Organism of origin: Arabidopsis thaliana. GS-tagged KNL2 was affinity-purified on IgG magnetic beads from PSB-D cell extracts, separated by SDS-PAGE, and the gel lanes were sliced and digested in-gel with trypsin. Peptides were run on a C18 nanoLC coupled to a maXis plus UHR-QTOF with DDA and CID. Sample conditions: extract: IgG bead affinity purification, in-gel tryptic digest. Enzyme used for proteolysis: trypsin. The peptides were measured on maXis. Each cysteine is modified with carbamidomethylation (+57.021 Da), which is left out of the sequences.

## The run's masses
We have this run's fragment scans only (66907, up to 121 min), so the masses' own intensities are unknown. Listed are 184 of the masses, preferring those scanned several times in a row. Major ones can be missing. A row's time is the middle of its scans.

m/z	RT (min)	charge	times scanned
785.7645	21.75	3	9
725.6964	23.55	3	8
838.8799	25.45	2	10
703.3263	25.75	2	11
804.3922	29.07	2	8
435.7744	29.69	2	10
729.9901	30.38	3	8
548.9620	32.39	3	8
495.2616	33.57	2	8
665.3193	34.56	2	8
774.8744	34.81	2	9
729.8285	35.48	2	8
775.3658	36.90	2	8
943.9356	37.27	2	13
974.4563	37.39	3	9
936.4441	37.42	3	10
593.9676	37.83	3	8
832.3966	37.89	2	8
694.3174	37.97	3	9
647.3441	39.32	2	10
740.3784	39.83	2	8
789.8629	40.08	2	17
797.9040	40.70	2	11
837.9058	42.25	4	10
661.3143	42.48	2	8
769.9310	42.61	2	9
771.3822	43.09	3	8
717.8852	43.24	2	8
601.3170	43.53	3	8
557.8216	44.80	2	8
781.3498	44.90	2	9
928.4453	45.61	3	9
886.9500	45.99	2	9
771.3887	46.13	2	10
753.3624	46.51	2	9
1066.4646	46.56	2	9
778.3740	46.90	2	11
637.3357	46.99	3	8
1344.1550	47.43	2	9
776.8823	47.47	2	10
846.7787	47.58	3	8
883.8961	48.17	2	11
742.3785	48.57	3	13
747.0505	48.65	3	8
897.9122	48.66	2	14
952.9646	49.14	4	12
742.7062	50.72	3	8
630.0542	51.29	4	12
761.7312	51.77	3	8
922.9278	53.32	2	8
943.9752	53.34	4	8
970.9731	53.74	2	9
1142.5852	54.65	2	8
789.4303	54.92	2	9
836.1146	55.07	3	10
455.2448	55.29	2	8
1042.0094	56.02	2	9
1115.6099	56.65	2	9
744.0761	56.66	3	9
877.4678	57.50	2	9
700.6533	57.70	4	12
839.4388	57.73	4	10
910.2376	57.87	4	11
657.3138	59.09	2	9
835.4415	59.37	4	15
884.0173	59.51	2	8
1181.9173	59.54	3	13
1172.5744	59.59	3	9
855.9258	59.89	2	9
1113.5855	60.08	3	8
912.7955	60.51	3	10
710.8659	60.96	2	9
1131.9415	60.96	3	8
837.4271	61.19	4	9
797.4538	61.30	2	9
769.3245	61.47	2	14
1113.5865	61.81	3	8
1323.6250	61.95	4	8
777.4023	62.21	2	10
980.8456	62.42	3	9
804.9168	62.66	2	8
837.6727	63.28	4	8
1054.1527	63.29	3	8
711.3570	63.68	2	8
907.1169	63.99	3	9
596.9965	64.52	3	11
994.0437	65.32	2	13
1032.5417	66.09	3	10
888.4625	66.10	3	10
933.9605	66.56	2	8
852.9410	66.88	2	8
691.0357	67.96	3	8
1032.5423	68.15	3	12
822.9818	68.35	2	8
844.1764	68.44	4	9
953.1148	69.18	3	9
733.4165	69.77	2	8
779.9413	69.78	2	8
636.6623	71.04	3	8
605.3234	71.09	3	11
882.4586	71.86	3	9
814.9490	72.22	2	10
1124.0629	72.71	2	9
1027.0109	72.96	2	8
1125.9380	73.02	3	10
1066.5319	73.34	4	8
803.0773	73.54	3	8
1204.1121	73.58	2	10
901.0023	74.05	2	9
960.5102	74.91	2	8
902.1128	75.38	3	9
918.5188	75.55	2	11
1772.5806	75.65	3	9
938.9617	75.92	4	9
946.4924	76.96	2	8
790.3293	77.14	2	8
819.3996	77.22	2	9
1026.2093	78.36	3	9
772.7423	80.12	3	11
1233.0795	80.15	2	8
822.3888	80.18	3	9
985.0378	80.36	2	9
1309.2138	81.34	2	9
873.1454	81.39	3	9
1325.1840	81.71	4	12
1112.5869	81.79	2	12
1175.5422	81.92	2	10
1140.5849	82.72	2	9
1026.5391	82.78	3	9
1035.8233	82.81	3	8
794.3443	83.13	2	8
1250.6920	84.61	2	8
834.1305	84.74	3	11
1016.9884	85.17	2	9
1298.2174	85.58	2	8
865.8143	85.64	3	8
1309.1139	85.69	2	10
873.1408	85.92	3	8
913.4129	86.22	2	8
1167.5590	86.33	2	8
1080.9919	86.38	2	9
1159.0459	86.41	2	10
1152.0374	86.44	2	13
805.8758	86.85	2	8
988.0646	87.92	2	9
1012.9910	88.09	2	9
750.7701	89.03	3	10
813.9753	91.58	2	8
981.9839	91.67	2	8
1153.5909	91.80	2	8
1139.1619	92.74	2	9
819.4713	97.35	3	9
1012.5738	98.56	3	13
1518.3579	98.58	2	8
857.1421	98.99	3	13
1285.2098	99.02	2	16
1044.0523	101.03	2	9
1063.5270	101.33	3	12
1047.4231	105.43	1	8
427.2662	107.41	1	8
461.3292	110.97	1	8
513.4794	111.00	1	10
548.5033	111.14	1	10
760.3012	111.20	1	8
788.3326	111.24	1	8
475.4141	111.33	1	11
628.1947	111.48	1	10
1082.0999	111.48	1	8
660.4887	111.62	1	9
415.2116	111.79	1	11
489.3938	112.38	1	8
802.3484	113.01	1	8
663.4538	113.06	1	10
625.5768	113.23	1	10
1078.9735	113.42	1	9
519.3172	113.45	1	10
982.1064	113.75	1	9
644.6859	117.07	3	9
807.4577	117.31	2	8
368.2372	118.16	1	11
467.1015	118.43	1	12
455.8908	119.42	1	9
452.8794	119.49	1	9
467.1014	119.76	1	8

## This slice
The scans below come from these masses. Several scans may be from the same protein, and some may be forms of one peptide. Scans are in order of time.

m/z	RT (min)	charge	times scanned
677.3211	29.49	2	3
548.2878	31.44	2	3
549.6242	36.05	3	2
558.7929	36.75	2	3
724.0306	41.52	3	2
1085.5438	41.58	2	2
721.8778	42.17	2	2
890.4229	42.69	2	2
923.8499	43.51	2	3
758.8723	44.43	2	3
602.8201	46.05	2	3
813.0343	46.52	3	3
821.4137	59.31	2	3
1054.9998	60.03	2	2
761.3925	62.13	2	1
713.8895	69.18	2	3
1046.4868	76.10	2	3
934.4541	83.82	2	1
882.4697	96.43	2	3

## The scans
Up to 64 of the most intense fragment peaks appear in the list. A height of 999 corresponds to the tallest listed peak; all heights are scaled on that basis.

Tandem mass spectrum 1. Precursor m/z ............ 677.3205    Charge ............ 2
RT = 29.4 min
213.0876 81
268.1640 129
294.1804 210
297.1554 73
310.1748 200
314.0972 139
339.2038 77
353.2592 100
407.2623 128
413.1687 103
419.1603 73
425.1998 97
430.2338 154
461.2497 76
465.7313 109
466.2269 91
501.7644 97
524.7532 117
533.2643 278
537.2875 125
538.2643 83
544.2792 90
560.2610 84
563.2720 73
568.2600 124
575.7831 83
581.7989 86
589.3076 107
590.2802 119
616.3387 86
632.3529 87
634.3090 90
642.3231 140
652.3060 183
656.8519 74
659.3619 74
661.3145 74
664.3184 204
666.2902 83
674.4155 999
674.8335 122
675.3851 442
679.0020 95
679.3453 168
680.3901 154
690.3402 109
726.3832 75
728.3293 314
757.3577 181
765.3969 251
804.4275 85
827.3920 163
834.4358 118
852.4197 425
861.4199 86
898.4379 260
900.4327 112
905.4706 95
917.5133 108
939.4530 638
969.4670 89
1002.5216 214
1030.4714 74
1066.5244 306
Likeliest peptide: GETPAAVM[Oxidation]GVDYK
Probability: 99%
From: Kinetochore protein NDC80 homolog (NDC80, Q9M1G5)
Ion assignments:
728.3293 y6
1066.5244 y10
898.4379 y8
1002.5216 y10-CH4SO
310.1748 y2
827.3920 y7
834.4358 y8-CH4SO
524.7532 y10-H2O++
425.1998 y3
905.4706 y9-CH4SO
969.4670 y9
575.7831 y11-NH3++
563.2720 y5-H2O

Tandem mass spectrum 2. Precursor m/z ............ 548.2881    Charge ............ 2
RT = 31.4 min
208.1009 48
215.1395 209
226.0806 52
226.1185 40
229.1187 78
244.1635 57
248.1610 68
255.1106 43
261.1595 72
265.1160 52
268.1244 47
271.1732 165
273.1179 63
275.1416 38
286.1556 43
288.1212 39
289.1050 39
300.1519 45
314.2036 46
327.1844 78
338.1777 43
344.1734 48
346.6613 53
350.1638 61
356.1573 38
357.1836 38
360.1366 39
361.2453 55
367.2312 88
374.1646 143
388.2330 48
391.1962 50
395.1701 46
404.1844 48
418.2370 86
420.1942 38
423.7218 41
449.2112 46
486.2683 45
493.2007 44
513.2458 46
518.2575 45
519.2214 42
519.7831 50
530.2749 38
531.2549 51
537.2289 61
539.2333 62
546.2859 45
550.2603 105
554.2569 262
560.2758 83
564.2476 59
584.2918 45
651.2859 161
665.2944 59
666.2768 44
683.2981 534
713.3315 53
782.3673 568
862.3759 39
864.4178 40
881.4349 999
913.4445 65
Likeliest peptide: TIVVEYTDR
Probability: 99%
From: Kinetochore protein NDC80 homolog (NDC80, Q9M1G5)
Ion assignments:
881.4349 y7
782.3673 y6
683.2981 y5
554.2569 y4
215.1395 b2
374.1646 y3-NH3
229.1187 int. VE
273.1179 y2-NH3
537.2289 y4-NH3
665.2944 y5-H2O
265.1160 int. YT
391.1962 y3
314.2036 b3
666.2768 y5-NH3

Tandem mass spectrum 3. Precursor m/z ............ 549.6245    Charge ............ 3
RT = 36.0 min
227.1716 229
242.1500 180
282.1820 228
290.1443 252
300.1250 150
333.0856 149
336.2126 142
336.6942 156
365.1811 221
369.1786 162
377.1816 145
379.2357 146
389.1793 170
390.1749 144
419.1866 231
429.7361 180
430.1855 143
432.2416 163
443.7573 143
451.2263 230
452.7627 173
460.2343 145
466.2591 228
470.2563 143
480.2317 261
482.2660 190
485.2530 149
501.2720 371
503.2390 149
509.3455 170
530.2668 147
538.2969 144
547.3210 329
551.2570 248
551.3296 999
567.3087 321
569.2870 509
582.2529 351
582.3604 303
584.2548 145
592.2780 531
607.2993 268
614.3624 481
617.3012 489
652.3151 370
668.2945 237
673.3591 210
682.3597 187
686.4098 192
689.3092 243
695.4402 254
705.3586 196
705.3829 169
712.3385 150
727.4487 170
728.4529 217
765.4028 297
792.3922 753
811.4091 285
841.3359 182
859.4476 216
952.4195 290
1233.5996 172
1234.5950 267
Likeliest peptide: SVVKPALCSLCDGIK
Probability: 99%
From: Kinetochore protein NDC80 homolog (NDC80, Q9M1G5)
Ion assignments:
792.3922 y7
592.2780 y5
617.3012 y11++
582.3604 b6
952.4195 y8
695.4402 b7
705.3586 y6
1233.5996 y11
432.2416 y4

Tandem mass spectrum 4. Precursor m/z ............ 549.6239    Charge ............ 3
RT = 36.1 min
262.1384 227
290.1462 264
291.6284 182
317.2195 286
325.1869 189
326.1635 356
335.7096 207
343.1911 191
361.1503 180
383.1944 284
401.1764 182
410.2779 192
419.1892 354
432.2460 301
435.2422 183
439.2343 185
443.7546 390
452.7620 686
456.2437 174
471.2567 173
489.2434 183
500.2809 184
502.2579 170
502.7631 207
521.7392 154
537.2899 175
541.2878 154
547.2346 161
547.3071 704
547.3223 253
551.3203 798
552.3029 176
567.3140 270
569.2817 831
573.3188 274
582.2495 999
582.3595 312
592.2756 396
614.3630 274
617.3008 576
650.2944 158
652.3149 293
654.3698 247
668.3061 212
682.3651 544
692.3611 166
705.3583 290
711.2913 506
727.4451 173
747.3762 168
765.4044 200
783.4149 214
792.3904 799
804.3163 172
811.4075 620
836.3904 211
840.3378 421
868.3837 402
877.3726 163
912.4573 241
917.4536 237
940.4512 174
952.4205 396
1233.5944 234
Same precursor as scan 3 and at about the same time. Recurring here: that scan's b6, y4, y5, y6, y7, y8, y11 and y11++.
Likeliest peptide: SVVKPALCSLCDGIK
Probability: 99%
From: Kinetochore protein NDC80 homolog (NDC80, Q9M1G5)
Ion assignments:
792.3904 y7
617.3008 y11++
592.2756 y5
952.4205 y8
582.3595 b6
432.2460 y4
705.3583 y6
317.2195 y3
1233.5944 y11

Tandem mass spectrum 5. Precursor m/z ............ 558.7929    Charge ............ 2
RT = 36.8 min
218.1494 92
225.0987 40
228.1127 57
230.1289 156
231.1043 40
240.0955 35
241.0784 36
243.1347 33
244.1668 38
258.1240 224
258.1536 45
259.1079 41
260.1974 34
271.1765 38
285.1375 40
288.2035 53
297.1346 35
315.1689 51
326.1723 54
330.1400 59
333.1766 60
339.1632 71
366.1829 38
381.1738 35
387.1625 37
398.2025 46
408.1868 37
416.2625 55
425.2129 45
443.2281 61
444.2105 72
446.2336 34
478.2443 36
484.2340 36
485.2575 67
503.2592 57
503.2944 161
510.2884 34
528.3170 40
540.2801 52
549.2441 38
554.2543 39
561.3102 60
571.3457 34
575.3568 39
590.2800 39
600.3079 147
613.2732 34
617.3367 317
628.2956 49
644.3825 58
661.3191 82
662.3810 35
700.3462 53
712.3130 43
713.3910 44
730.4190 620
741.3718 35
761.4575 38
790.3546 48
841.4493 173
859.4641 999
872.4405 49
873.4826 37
Likeliest peptide: AWELNSQIR
Probability: 99%
From: Kinetochore protein NDC80 homolog (NDC80, Q9M1G5)
Ion assignments:
859.4641 y7
730.4190 y6
617.3367 y5
258.1240 b2
841.4493 y7-H2O
503.2944 y4
230.1289 a2
600.3079 y5-NH3
444.2105 int. ELNS
443.2281 int. LNSQ
330.1400 int. NSQ
416.2625 y3
288.2035 y2
315.1689 int. LNS
713.3910 y6-NH3
271.1765 y2-NH3
387.1625 b3
243.1347 int. EL

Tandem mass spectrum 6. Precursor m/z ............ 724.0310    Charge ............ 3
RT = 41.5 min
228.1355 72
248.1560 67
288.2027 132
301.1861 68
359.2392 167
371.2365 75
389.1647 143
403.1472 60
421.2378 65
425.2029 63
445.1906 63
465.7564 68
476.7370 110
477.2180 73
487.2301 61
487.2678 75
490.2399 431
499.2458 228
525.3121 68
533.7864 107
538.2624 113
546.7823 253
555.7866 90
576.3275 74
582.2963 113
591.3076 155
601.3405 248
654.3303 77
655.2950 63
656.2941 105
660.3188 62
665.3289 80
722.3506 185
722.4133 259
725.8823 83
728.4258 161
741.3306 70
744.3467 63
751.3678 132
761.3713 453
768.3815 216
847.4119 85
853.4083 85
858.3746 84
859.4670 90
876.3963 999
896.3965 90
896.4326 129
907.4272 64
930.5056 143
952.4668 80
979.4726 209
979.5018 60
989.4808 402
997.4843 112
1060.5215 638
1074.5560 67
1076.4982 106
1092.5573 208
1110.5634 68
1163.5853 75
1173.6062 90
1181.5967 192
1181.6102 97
Likeliest peptide: NQFHQIQTLAIDCNQALR
Probability: 99%
From: Kinetochore protein NDC80 homolog (NDC80, Q9M1G5)
Ion assignments:
876.3963 y7
1060.5215 y9
761.3713 y6
490.2399 b8-H2O++
989.4808 y8
546.7823 b9-H2O++
601.3405 y5
499.2458 b8++
768.3815 b6
979.4726 b8-H2O
1092.5573 b9-H2O
359.2392 y3
591.3076 b10++
288.2027 y2
896.4326 b7
582.2963 b10-H2O++
997.4843 b8
1181.6102 b10
1173.6062 y10
555.7866 b9++
1163.5853 b10-H2O
1110.5634 b9
655.2950 b5
744.3467 y6-NH3

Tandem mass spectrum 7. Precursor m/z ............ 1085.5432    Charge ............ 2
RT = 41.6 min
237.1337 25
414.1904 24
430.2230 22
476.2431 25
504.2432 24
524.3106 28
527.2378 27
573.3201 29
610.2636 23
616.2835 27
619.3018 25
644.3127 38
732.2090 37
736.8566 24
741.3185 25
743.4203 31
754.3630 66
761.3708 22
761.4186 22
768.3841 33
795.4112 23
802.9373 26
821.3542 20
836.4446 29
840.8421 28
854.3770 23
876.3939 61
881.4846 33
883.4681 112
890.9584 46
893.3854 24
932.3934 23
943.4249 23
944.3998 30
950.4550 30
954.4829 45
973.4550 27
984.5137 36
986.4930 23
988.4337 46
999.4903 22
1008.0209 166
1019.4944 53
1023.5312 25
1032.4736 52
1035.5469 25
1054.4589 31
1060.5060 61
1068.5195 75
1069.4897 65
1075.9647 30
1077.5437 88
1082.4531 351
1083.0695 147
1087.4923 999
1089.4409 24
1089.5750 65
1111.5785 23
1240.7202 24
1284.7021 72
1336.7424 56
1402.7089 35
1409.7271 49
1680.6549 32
Same neutral mass as scan 6, at another charge and at about the same time. Recurring here: scan 6's b6, y6, y7 and y9.
Likeliest peptide: NQFHQIQTLAIDCNQALR
Probability: 90%
From: Kinetochore protein NDC80 homolog (NDC80, Q9M1G5)
Ion assignments:
1060.5060 y9
876.3939 y7
1409.7271 b12
890.9584 y15++
1402.7089 y12
768.3841 b6
527.2378 b4
761.3708 y6

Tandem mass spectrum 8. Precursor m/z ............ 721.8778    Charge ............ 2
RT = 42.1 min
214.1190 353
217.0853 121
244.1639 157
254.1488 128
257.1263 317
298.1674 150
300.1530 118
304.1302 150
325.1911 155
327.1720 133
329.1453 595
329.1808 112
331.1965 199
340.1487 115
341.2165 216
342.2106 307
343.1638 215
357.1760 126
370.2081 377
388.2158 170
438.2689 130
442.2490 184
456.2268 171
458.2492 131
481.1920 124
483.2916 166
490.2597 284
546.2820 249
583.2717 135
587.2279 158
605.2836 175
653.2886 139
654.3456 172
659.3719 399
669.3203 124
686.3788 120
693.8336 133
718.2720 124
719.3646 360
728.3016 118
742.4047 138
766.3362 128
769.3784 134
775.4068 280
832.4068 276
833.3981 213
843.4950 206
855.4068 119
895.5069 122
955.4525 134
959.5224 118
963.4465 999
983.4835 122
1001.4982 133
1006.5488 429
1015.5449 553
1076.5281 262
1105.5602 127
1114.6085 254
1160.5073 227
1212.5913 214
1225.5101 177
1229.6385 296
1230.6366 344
Likeliest peptide: NVDVGDALISQSPK
Probability: 99%
From: Cyclin-T1-5 (CYCT1-5, Q9FKE6)
Ion assignments:
329.1453 b3
1015.5449 y10
659.3719 y6
214.1190 b2
1230.6366 y12 iso1
1229.6385 y12
1114.6085 y11
546.2820 y5
343.1638 int. VGDA
1212.5913 y12-NH3
843.4950 y8
331.1965 y3
244.1639 y2
653.2886 b7-H2O
357.1760 int. GDAL
300.1530 int. DAL
329.1808 int. ISQ

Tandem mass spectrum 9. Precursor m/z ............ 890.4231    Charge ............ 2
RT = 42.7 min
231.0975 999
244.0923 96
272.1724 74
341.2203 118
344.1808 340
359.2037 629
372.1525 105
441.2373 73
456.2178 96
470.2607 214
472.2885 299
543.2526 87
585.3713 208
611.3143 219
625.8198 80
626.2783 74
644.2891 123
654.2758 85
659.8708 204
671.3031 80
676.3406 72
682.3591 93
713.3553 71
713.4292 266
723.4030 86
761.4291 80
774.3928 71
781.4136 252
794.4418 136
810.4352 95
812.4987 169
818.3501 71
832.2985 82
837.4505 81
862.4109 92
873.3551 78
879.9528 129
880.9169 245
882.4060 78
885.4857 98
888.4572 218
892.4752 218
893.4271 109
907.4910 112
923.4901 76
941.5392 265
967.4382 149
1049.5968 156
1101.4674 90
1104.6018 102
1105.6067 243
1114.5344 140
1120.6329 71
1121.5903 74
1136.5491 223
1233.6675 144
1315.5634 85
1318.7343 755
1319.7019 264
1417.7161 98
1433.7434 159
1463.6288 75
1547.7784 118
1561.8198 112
Likeliest peptide: GEDDKVNDLDSQFLGK
Probability: 90%
From: Kinetochore protein NDC80 homolog (NDC80, Q9M1G5)
Ion assignments:
1136.5491 y10
644.2891 b6
907.4910 y8
682.3591 y12++
1101.4674 b10
873.3551 b8
1463.6288 b13
626.2783 b6-H2O

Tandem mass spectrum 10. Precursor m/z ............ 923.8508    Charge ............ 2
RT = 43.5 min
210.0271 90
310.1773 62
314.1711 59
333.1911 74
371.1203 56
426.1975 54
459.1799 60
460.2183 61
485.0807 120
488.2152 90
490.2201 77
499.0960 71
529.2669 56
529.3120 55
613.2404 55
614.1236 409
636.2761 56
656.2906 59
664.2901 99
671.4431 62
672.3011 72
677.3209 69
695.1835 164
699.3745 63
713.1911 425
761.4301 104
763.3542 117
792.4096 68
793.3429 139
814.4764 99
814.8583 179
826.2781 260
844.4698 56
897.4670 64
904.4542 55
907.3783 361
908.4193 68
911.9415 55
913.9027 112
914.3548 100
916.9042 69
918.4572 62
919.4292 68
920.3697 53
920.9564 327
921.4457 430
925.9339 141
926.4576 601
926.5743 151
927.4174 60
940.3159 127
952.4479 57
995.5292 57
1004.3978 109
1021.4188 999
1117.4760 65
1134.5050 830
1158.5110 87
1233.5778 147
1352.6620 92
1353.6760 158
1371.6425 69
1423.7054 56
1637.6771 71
Likeliest peptide: no peptide assigned

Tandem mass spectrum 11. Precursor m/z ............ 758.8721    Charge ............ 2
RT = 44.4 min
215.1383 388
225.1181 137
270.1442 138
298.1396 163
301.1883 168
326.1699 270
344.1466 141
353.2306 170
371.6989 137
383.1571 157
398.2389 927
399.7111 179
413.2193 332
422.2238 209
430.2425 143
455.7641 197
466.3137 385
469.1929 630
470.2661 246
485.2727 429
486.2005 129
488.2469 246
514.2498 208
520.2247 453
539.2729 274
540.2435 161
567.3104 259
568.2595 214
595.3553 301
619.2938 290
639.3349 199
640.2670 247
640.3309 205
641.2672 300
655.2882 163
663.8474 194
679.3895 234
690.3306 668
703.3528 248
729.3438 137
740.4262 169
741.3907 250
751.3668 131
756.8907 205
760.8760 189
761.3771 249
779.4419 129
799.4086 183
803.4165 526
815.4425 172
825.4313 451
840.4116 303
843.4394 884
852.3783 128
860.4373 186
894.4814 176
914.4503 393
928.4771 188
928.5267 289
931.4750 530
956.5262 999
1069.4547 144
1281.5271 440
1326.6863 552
Likeliest peptide: ELEDVQLAVEDEK
Probability: 90%
From: Cyclin-T1-5 (CYCT1-5, Q9FKE6)
Ion assignments:
690.3306 y6
469.1929 b4-H2O
931.4750 y8
803.4165 y7
520.2247 y4
914.4503 y8-NH3
215.1383 a2
619.2938 y5
568.2595 b5-H2O
344.1466 int. EDV

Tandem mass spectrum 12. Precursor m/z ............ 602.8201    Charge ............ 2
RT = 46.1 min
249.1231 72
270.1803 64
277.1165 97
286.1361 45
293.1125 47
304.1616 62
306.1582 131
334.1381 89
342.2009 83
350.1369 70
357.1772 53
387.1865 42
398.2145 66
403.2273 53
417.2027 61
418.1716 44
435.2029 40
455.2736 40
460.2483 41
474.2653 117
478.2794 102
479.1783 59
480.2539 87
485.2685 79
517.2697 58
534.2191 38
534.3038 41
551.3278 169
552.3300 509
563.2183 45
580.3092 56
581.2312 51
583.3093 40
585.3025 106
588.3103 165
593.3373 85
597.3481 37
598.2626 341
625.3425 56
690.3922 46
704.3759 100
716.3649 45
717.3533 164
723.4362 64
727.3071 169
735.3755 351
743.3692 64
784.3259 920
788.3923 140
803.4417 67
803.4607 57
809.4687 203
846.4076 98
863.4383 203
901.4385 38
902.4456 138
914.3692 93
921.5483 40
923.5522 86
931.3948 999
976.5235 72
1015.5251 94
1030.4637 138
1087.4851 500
Likeliest peptide: LDIQFAVNER
Probability: 90%
From: Kinetochore protein NDC80 homolog (NDC80, Q9M1G5)
Ion assignments:
735.3755 y6
863.4383 y7
588.3103 y5
846.4076 y7-NH3
480.2539 y8-NH3++
342.2009 b3
976.5235 y8
304.1616 y2
517.2697 y4
Likely also present: LTHQLPLVSAYSQFAK, charge 3, m/z 601.66; its peaks: y5 580.3092, b5 593.3373, b6 690.3922, y6 743.3692, y8 901.4385

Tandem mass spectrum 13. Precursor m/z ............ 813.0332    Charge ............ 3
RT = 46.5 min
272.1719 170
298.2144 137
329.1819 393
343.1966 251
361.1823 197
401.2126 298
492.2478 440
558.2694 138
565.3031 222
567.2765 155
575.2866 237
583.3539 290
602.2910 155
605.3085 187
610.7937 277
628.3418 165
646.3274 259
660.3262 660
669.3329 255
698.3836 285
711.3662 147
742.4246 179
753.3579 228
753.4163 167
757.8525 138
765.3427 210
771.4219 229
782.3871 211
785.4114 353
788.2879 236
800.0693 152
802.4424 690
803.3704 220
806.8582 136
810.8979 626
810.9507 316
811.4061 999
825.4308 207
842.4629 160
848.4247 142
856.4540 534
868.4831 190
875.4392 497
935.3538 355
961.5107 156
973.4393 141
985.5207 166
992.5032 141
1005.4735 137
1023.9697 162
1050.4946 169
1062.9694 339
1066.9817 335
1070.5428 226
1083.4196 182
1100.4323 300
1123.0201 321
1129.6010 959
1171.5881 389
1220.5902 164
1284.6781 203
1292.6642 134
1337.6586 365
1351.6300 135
Likeliest peptide: FHQHLVSNSTSVPEDNSMNFF
Probability: 60%
From: Kinetochore protein NDC80 homolog (NDC80, Q9M1G5), if the peptide is right
Ion assignments:
660.3262 b12-H2O++
1337.6586 b12
1062.9694 b19++
1100.4323 y9
610.7937 b11-H2O++
669.3329 b12++
782.3871 b14++
1220.5902 b11-H2O
567.2765 b10-H2O++

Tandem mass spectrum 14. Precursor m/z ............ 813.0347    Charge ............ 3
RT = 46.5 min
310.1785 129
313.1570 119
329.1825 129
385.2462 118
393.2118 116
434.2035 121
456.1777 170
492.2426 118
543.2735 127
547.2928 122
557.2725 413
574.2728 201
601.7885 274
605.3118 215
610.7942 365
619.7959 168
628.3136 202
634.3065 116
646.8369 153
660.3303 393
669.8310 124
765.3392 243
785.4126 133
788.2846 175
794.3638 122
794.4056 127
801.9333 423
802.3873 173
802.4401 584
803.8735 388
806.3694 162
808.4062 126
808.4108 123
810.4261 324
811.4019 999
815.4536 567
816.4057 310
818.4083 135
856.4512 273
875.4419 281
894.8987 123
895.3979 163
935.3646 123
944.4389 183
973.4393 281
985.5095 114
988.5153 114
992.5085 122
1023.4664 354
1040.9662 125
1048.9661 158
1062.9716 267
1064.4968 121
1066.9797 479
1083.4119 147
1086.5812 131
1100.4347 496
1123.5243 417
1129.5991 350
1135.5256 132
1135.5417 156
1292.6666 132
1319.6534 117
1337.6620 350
Likeliest peptide: FHQHLVSNSTSVPEDNSMNFF
Probability: 60%
From: Kinetochore protein NDC80 homolog (NDC80, Q9M1G5), if the peptide is right
Ion assignments:
1100.4347 y9
660.3303 b12-H2O++
610.7942 b11-H2O++
1337.6620 b12
1062.9716 b19++
619.7959 b11++
1083.4119 y9-NH3
313.1570 y2
1319.6534 b12-H2O

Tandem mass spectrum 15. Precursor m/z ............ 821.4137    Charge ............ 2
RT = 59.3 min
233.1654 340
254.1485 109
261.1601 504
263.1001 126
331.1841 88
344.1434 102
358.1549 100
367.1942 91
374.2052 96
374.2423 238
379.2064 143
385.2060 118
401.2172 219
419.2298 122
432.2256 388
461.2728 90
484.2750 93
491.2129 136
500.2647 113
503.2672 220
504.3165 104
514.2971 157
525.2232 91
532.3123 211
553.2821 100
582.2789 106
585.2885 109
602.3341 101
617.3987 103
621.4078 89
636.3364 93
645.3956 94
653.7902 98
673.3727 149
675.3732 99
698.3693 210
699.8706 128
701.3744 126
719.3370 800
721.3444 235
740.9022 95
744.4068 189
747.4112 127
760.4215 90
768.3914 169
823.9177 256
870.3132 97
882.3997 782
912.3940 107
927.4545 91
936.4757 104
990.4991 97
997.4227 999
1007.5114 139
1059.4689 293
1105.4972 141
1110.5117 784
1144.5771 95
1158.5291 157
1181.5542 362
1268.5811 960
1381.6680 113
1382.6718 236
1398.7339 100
Likeliest peptide: FLLSALDYPCDSIK
Probability: 99%
From: Kinetochore protein NDC80 homolog (NDC80, Q9M1G5)
Ion assignments:
997.4227 y8
1268.5811 y11
719.3370 y6
1110.5117 y9
882.3997 y7
261.1601 b2
1181.5542 y10
233.1654 a2
374.2423 b3
532.3123 b5
514.2971 b5-H2O
1381.6680 y12
504.3165 a5
617.3987 a6
645.3956 b6
461.2728 b4
760.4215 b7

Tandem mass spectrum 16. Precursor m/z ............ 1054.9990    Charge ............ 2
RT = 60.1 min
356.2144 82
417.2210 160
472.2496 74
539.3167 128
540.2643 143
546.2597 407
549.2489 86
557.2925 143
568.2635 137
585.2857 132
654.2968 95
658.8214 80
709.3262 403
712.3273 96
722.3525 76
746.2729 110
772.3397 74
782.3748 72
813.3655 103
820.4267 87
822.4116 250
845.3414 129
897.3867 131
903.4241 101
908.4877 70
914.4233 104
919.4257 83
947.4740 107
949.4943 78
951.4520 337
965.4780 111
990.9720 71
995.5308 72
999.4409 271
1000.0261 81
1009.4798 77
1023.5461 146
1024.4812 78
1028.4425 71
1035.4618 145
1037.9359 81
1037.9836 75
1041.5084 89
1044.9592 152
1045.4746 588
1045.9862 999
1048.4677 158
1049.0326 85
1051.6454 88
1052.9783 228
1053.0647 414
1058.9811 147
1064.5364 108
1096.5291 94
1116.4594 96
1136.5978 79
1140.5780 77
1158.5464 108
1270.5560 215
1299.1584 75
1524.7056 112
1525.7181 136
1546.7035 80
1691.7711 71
Likeliest peptide: QLEDVSNQMLELYEQNR
Probability: 99%
From: Cyclin-T1-5 (CYCT1-5, Q9FKE6) (or a close relative)
Ion assignments:
1045.9862 parent-H2O++
546.2597 y4
709.3262 y5
951.4520 y7
822.4116 y6
1270.5560 b11-NH3
417.2210 y3
557.2925 a5
568.2635 b5-NH3
1525.7181 y12 iso1
585.2857 b5
897.3867 b8-NH3
1524.7056 y12
1158.5464 b10
1064.5364 y8
914.4233 b8
1546.7035 b13-NH3
1028.4425 b9-NH3
990.9720 y16++

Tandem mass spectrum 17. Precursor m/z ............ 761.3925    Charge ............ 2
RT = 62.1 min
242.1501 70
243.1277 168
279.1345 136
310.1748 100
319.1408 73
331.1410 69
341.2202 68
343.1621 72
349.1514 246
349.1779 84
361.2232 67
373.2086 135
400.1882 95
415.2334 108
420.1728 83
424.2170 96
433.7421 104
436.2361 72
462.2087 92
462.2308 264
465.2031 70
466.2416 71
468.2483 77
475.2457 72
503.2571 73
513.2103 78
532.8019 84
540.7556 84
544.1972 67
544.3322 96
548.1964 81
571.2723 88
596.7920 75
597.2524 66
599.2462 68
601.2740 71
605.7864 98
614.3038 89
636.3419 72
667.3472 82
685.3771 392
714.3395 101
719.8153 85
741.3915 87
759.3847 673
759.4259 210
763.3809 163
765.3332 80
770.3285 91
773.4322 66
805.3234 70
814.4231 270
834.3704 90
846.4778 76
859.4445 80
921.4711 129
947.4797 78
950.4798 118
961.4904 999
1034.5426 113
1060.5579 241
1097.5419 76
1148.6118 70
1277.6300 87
Likeliest peptide: FSNLVFEPLWNR
Probability: 85%
From: Inactive glucose-6-phosphate 1-dehydrogenase 4, chloroplastic (G6PD4, Q93ZW0)
Ion assignments:
961.4904 y7
685.3771 y5
814.4231 y6
462.2308 b4
349.1514 b3
1060.5579 y8
475.2457 y3
331.1410 b3-H2O

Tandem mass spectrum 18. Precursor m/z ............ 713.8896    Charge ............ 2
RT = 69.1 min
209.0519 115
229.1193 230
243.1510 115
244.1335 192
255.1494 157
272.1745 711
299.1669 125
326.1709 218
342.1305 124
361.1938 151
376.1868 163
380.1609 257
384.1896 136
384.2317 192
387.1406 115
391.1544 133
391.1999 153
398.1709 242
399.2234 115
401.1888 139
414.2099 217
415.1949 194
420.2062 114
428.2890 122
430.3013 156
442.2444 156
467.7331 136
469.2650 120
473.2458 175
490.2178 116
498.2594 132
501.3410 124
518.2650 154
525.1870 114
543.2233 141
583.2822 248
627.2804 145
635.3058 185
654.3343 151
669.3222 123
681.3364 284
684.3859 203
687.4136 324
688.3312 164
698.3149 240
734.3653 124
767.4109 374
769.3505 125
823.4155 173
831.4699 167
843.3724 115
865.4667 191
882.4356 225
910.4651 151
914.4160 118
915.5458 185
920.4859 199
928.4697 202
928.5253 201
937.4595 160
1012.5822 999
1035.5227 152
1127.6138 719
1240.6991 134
Likeliest peptide: WIDPEVWAALVK
Probability: 99%
From: En/Spm transposon-like protein (Q9LHP8)
Ion assignments:
1012.5822 y9
1127.6138 y10
272.1745 a2
687.4136 y6
326.1709 int. IDP
415.1949 b3
915.5458 y8
430.3013 y4
442.2444 int. WAAL
1240.6991 y11
342.1305 int. DPE
501.3410 y5

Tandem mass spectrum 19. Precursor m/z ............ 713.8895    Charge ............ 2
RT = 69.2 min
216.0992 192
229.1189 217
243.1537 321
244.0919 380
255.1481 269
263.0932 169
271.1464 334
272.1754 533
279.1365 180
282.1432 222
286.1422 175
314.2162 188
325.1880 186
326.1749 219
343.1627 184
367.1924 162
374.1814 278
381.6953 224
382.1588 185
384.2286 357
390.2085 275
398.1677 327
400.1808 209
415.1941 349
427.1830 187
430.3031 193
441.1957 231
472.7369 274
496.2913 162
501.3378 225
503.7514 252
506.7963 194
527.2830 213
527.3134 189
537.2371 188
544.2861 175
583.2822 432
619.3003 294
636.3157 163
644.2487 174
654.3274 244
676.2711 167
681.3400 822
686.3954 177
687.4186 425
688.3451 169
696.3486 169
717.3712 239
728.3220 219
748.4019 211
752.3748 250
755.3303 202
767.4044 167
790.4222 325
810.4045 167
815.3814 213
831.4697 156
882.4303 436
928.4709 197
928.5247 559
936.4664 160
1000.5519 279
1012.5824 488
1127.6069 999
Same precursor as scan 18 and at about the same time. Recurring here: that scan's b3, y4, y5, y6, y9 and y10.
Likeliest peptide: WIDPEVWAALVK
Probability: 90%
From: En/Spm transposon-like protein (Q9LHP8)
Ion assignments:
1127.6069 y10
272.1754 a2
1012.5824 y9
687.4186 y6
415.1941 b3
501.3378 y5
506.7963 y9++
430.3031 y4

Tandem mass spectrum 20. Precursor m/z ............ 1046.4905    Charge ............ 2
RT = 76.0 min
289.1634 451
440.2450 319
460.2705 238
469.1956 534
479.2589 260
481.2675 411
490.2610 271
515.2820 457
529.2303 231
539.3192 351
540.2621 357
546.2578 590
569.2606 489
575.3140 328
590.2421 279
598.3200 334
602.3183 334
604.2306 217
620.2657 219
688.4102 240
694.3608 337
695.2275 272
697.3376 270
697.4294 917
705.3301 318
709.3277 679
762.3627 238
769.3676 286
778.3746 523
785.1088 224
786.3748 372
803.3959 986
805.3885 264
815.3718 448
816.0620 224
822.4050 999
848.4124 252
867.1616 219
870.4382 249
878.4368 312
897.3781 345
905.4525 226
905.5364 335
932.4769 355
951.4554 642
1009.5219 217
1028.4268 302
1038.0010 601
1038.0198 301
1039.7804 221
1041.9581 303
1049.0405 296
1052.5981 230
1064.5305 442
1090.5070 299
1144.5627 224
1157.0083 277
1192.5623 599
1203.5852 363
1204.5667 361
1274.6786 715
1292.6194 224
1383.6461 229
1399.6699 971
Against scan 16, the neutral mass is about 17.02 Da lighter. The peaks in common include that scan's y4, y5, y6, y7 and y8.
Likeliest peptide: [Gln->pyro-Glu]-QLEDVSNQMLELYEQNR
Probability: 99%
From: Cyclin-T1-5 (CYCT1-5, Q9FKE6) (or a close relative)
Ion assignments:
822.4050 y6
803.3959 y13-H2O++
709.3277 y5
951.4554 y7
546.2578 y4
469.1956 b4
289.1634 y2
1064.5305 y8
897.3781 b8
1028.4268 b9
805.3885 y6-NH3
529.2303 y4-NH3
1383.6461 b12

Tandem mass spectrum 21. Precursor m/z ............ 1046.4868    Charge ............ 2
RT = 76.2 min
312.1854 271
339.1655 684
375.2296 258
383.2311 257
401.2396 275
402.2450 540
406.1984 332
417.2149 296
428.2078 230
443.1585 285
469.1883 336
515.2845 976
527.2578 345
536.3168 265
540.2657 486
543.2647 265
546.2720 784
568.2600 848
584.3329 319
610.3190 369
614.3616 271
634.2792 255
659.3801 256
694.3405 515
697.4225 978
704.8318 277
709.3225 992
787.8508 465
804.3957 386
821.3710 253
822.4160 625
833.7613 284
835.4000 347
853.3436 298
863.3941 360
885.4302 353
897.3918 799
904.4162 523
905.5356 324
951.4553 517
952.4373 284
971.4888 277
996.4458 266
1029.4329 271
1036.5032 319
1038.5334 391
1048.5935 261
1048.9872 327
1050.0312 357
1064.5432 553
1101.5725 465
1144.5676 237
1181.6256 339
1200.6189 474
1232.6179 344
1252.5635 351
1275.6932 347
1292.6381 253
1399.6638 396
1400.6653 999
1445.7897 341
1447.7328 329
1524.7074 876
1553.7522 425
The same precursor as scan 20 and at about the same time. Recurring here: that scan's b4, b8, y5, y6, y7 and y8.
Likeliest peptide: [Gln->pyro-Glu]-QLEDVSNQMLELYEQNR
Probability: 99%
From: Cyclin-T1-5 (CYCT1-5, Q9FKE6) (or a close relative)
Ion assignments:
709.3225 y5
1524.7074 y12
568.2600 b5
897.3918 b8
546.2720 y4
822.4160 y6
1064.5432 y8
951.4553 y7
540.2657 a5
804.3957 y6-H2O
1252.5635 b11-H2O
469.1883 b4
406.1984 int. ELY
417.2149 y3

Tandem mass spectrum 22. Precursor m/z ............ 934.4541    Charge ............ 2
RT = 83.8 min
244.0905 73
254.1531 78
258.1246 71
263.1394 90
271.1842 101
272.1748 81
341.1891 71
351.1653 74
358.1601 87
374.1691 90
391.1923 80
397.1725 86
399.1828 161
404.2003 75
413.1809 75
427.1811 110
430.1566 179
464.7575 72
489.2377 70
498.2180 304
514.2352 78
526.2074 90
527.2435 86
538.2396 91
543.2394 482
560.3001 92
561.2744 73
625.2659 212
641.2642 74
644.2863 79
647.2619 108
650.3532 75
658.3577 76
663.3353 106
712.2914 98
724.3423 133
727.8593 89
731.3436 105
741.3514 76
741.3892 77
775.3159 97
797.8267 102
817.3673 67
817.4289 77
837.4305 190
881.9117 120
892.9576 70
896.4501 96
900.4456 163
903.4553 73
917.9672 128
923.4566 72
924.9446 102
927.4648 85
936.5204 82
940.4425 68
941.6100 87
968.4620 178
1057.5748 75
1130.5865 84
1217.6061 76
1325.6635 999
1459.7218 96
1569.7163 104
Likeliest peptide: ANLDEPFLMLVSMMEK
Probability: 99%
From: Elongation factor family protein (EMB2785, F4IPW5)
Ion assignments:
1325.6635 y11
543.2394 b5
625.2659 y5
837.4305 y7
968.4620 y8
900.4456 b8
724.3423 y6
663.3353 y11++
1569.7163 y13
538.2396 y4
374.1691 int. EPF
526.2074 b5-NH3
727.8593 y12++
358.1601 int. LDE
397.1725 b4-NH3

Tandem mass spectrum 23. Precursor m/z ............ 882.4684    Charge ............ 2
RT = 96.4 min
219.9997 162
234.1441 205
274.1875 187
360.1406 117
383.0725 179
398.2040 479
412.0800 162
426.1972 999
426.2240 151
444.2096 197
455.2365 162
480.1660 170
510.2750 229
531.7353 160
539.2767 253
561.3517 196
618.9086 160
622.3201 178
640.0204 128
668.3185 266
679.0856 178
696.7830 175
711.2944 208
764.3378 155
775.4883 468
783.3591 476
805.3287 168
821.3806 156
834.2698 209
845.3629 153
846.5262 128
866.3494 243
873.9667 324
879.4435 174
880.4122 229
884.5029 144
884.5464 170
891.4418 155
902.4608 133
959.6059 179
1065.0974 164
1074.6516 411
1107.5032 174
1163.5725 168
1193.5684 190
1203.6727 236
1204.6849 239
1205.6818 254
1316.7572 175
Likeliest peptide: no confident match

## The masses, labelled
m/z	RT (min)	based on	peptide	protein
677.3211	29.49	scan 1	GETPAAVM[Oxidation]GVDYK	NDC80
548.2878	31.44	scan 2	TIVVEYTDR	NDC80
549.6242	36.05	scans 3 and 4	SVVKPALCSLCDGIK	NDC80
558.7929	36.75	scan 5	AWELNSQIR	NDC80
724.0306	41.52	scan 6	NQFHQIQTLAIDCNQALR	NDC80
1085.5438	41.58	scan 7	NQFHQIQTLAIDCNQALR	NDC80
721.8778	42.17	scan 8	NVDVGDALISQSPK	CYCT1-5
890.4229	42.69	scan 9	GEDDKVNDLDSQFLGK	NDC80
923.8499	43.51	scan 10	unknown	-
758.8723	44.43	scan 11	ELEDVQLAVEDEK	CYCT1-5
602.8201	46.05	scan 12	LDIQFAVNER	NDC80
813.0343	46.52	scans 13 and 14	FHQHLVSNSTSVPEDNSMNFF (uncertain)	NDC80, if the peptide is right
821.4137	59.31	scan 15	FLLSALDYPCDSIK	NDC80
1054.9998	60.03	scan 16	QLEDVSNQMLELYEQNR	CYCT1-5 (or a close relative)
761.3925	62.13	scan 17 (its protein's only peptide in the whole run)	FSNLVFEPLWNR	G6PD4 (rests on one peptide)
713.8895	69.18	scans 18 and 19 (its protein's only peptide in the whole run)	WIDPEVWAALVK	En/Spm transposon-like protein (Q9LHP8) (rests on one peptide)
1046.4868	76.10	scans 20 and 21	[Gln->pyro-Glu]-QLEDVSNQMLELYEQNR	CYCT1-5 (or a close relative)
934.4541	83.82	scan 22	ANLDEPFLMLVSMMEK	Elongation factor family protein (F4IPW5)
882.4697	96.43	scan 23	unknown	-

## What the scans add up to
- Scans 1, 2, 3, 4, 5, 6, 7, 9, 12 and 15: 8 peptides of Kinetochore protein NDC80 homolog (NDC80, Q9M1G5). These scans cover residues 98-111, 190-205, 260-268, 342-368 and 372-409 of its 568 residues. Scans 13 and 14 may belong here too.
- Scans 8, 11, 16, 20 and 21: 3 peptides of Cyclin-T1-5 (CYCT1-5, Q9FKE6). These scans cover residues 255-271, 412-425 and 464-476 of its 579 residues. 1 of the peptides could also come from a close relative.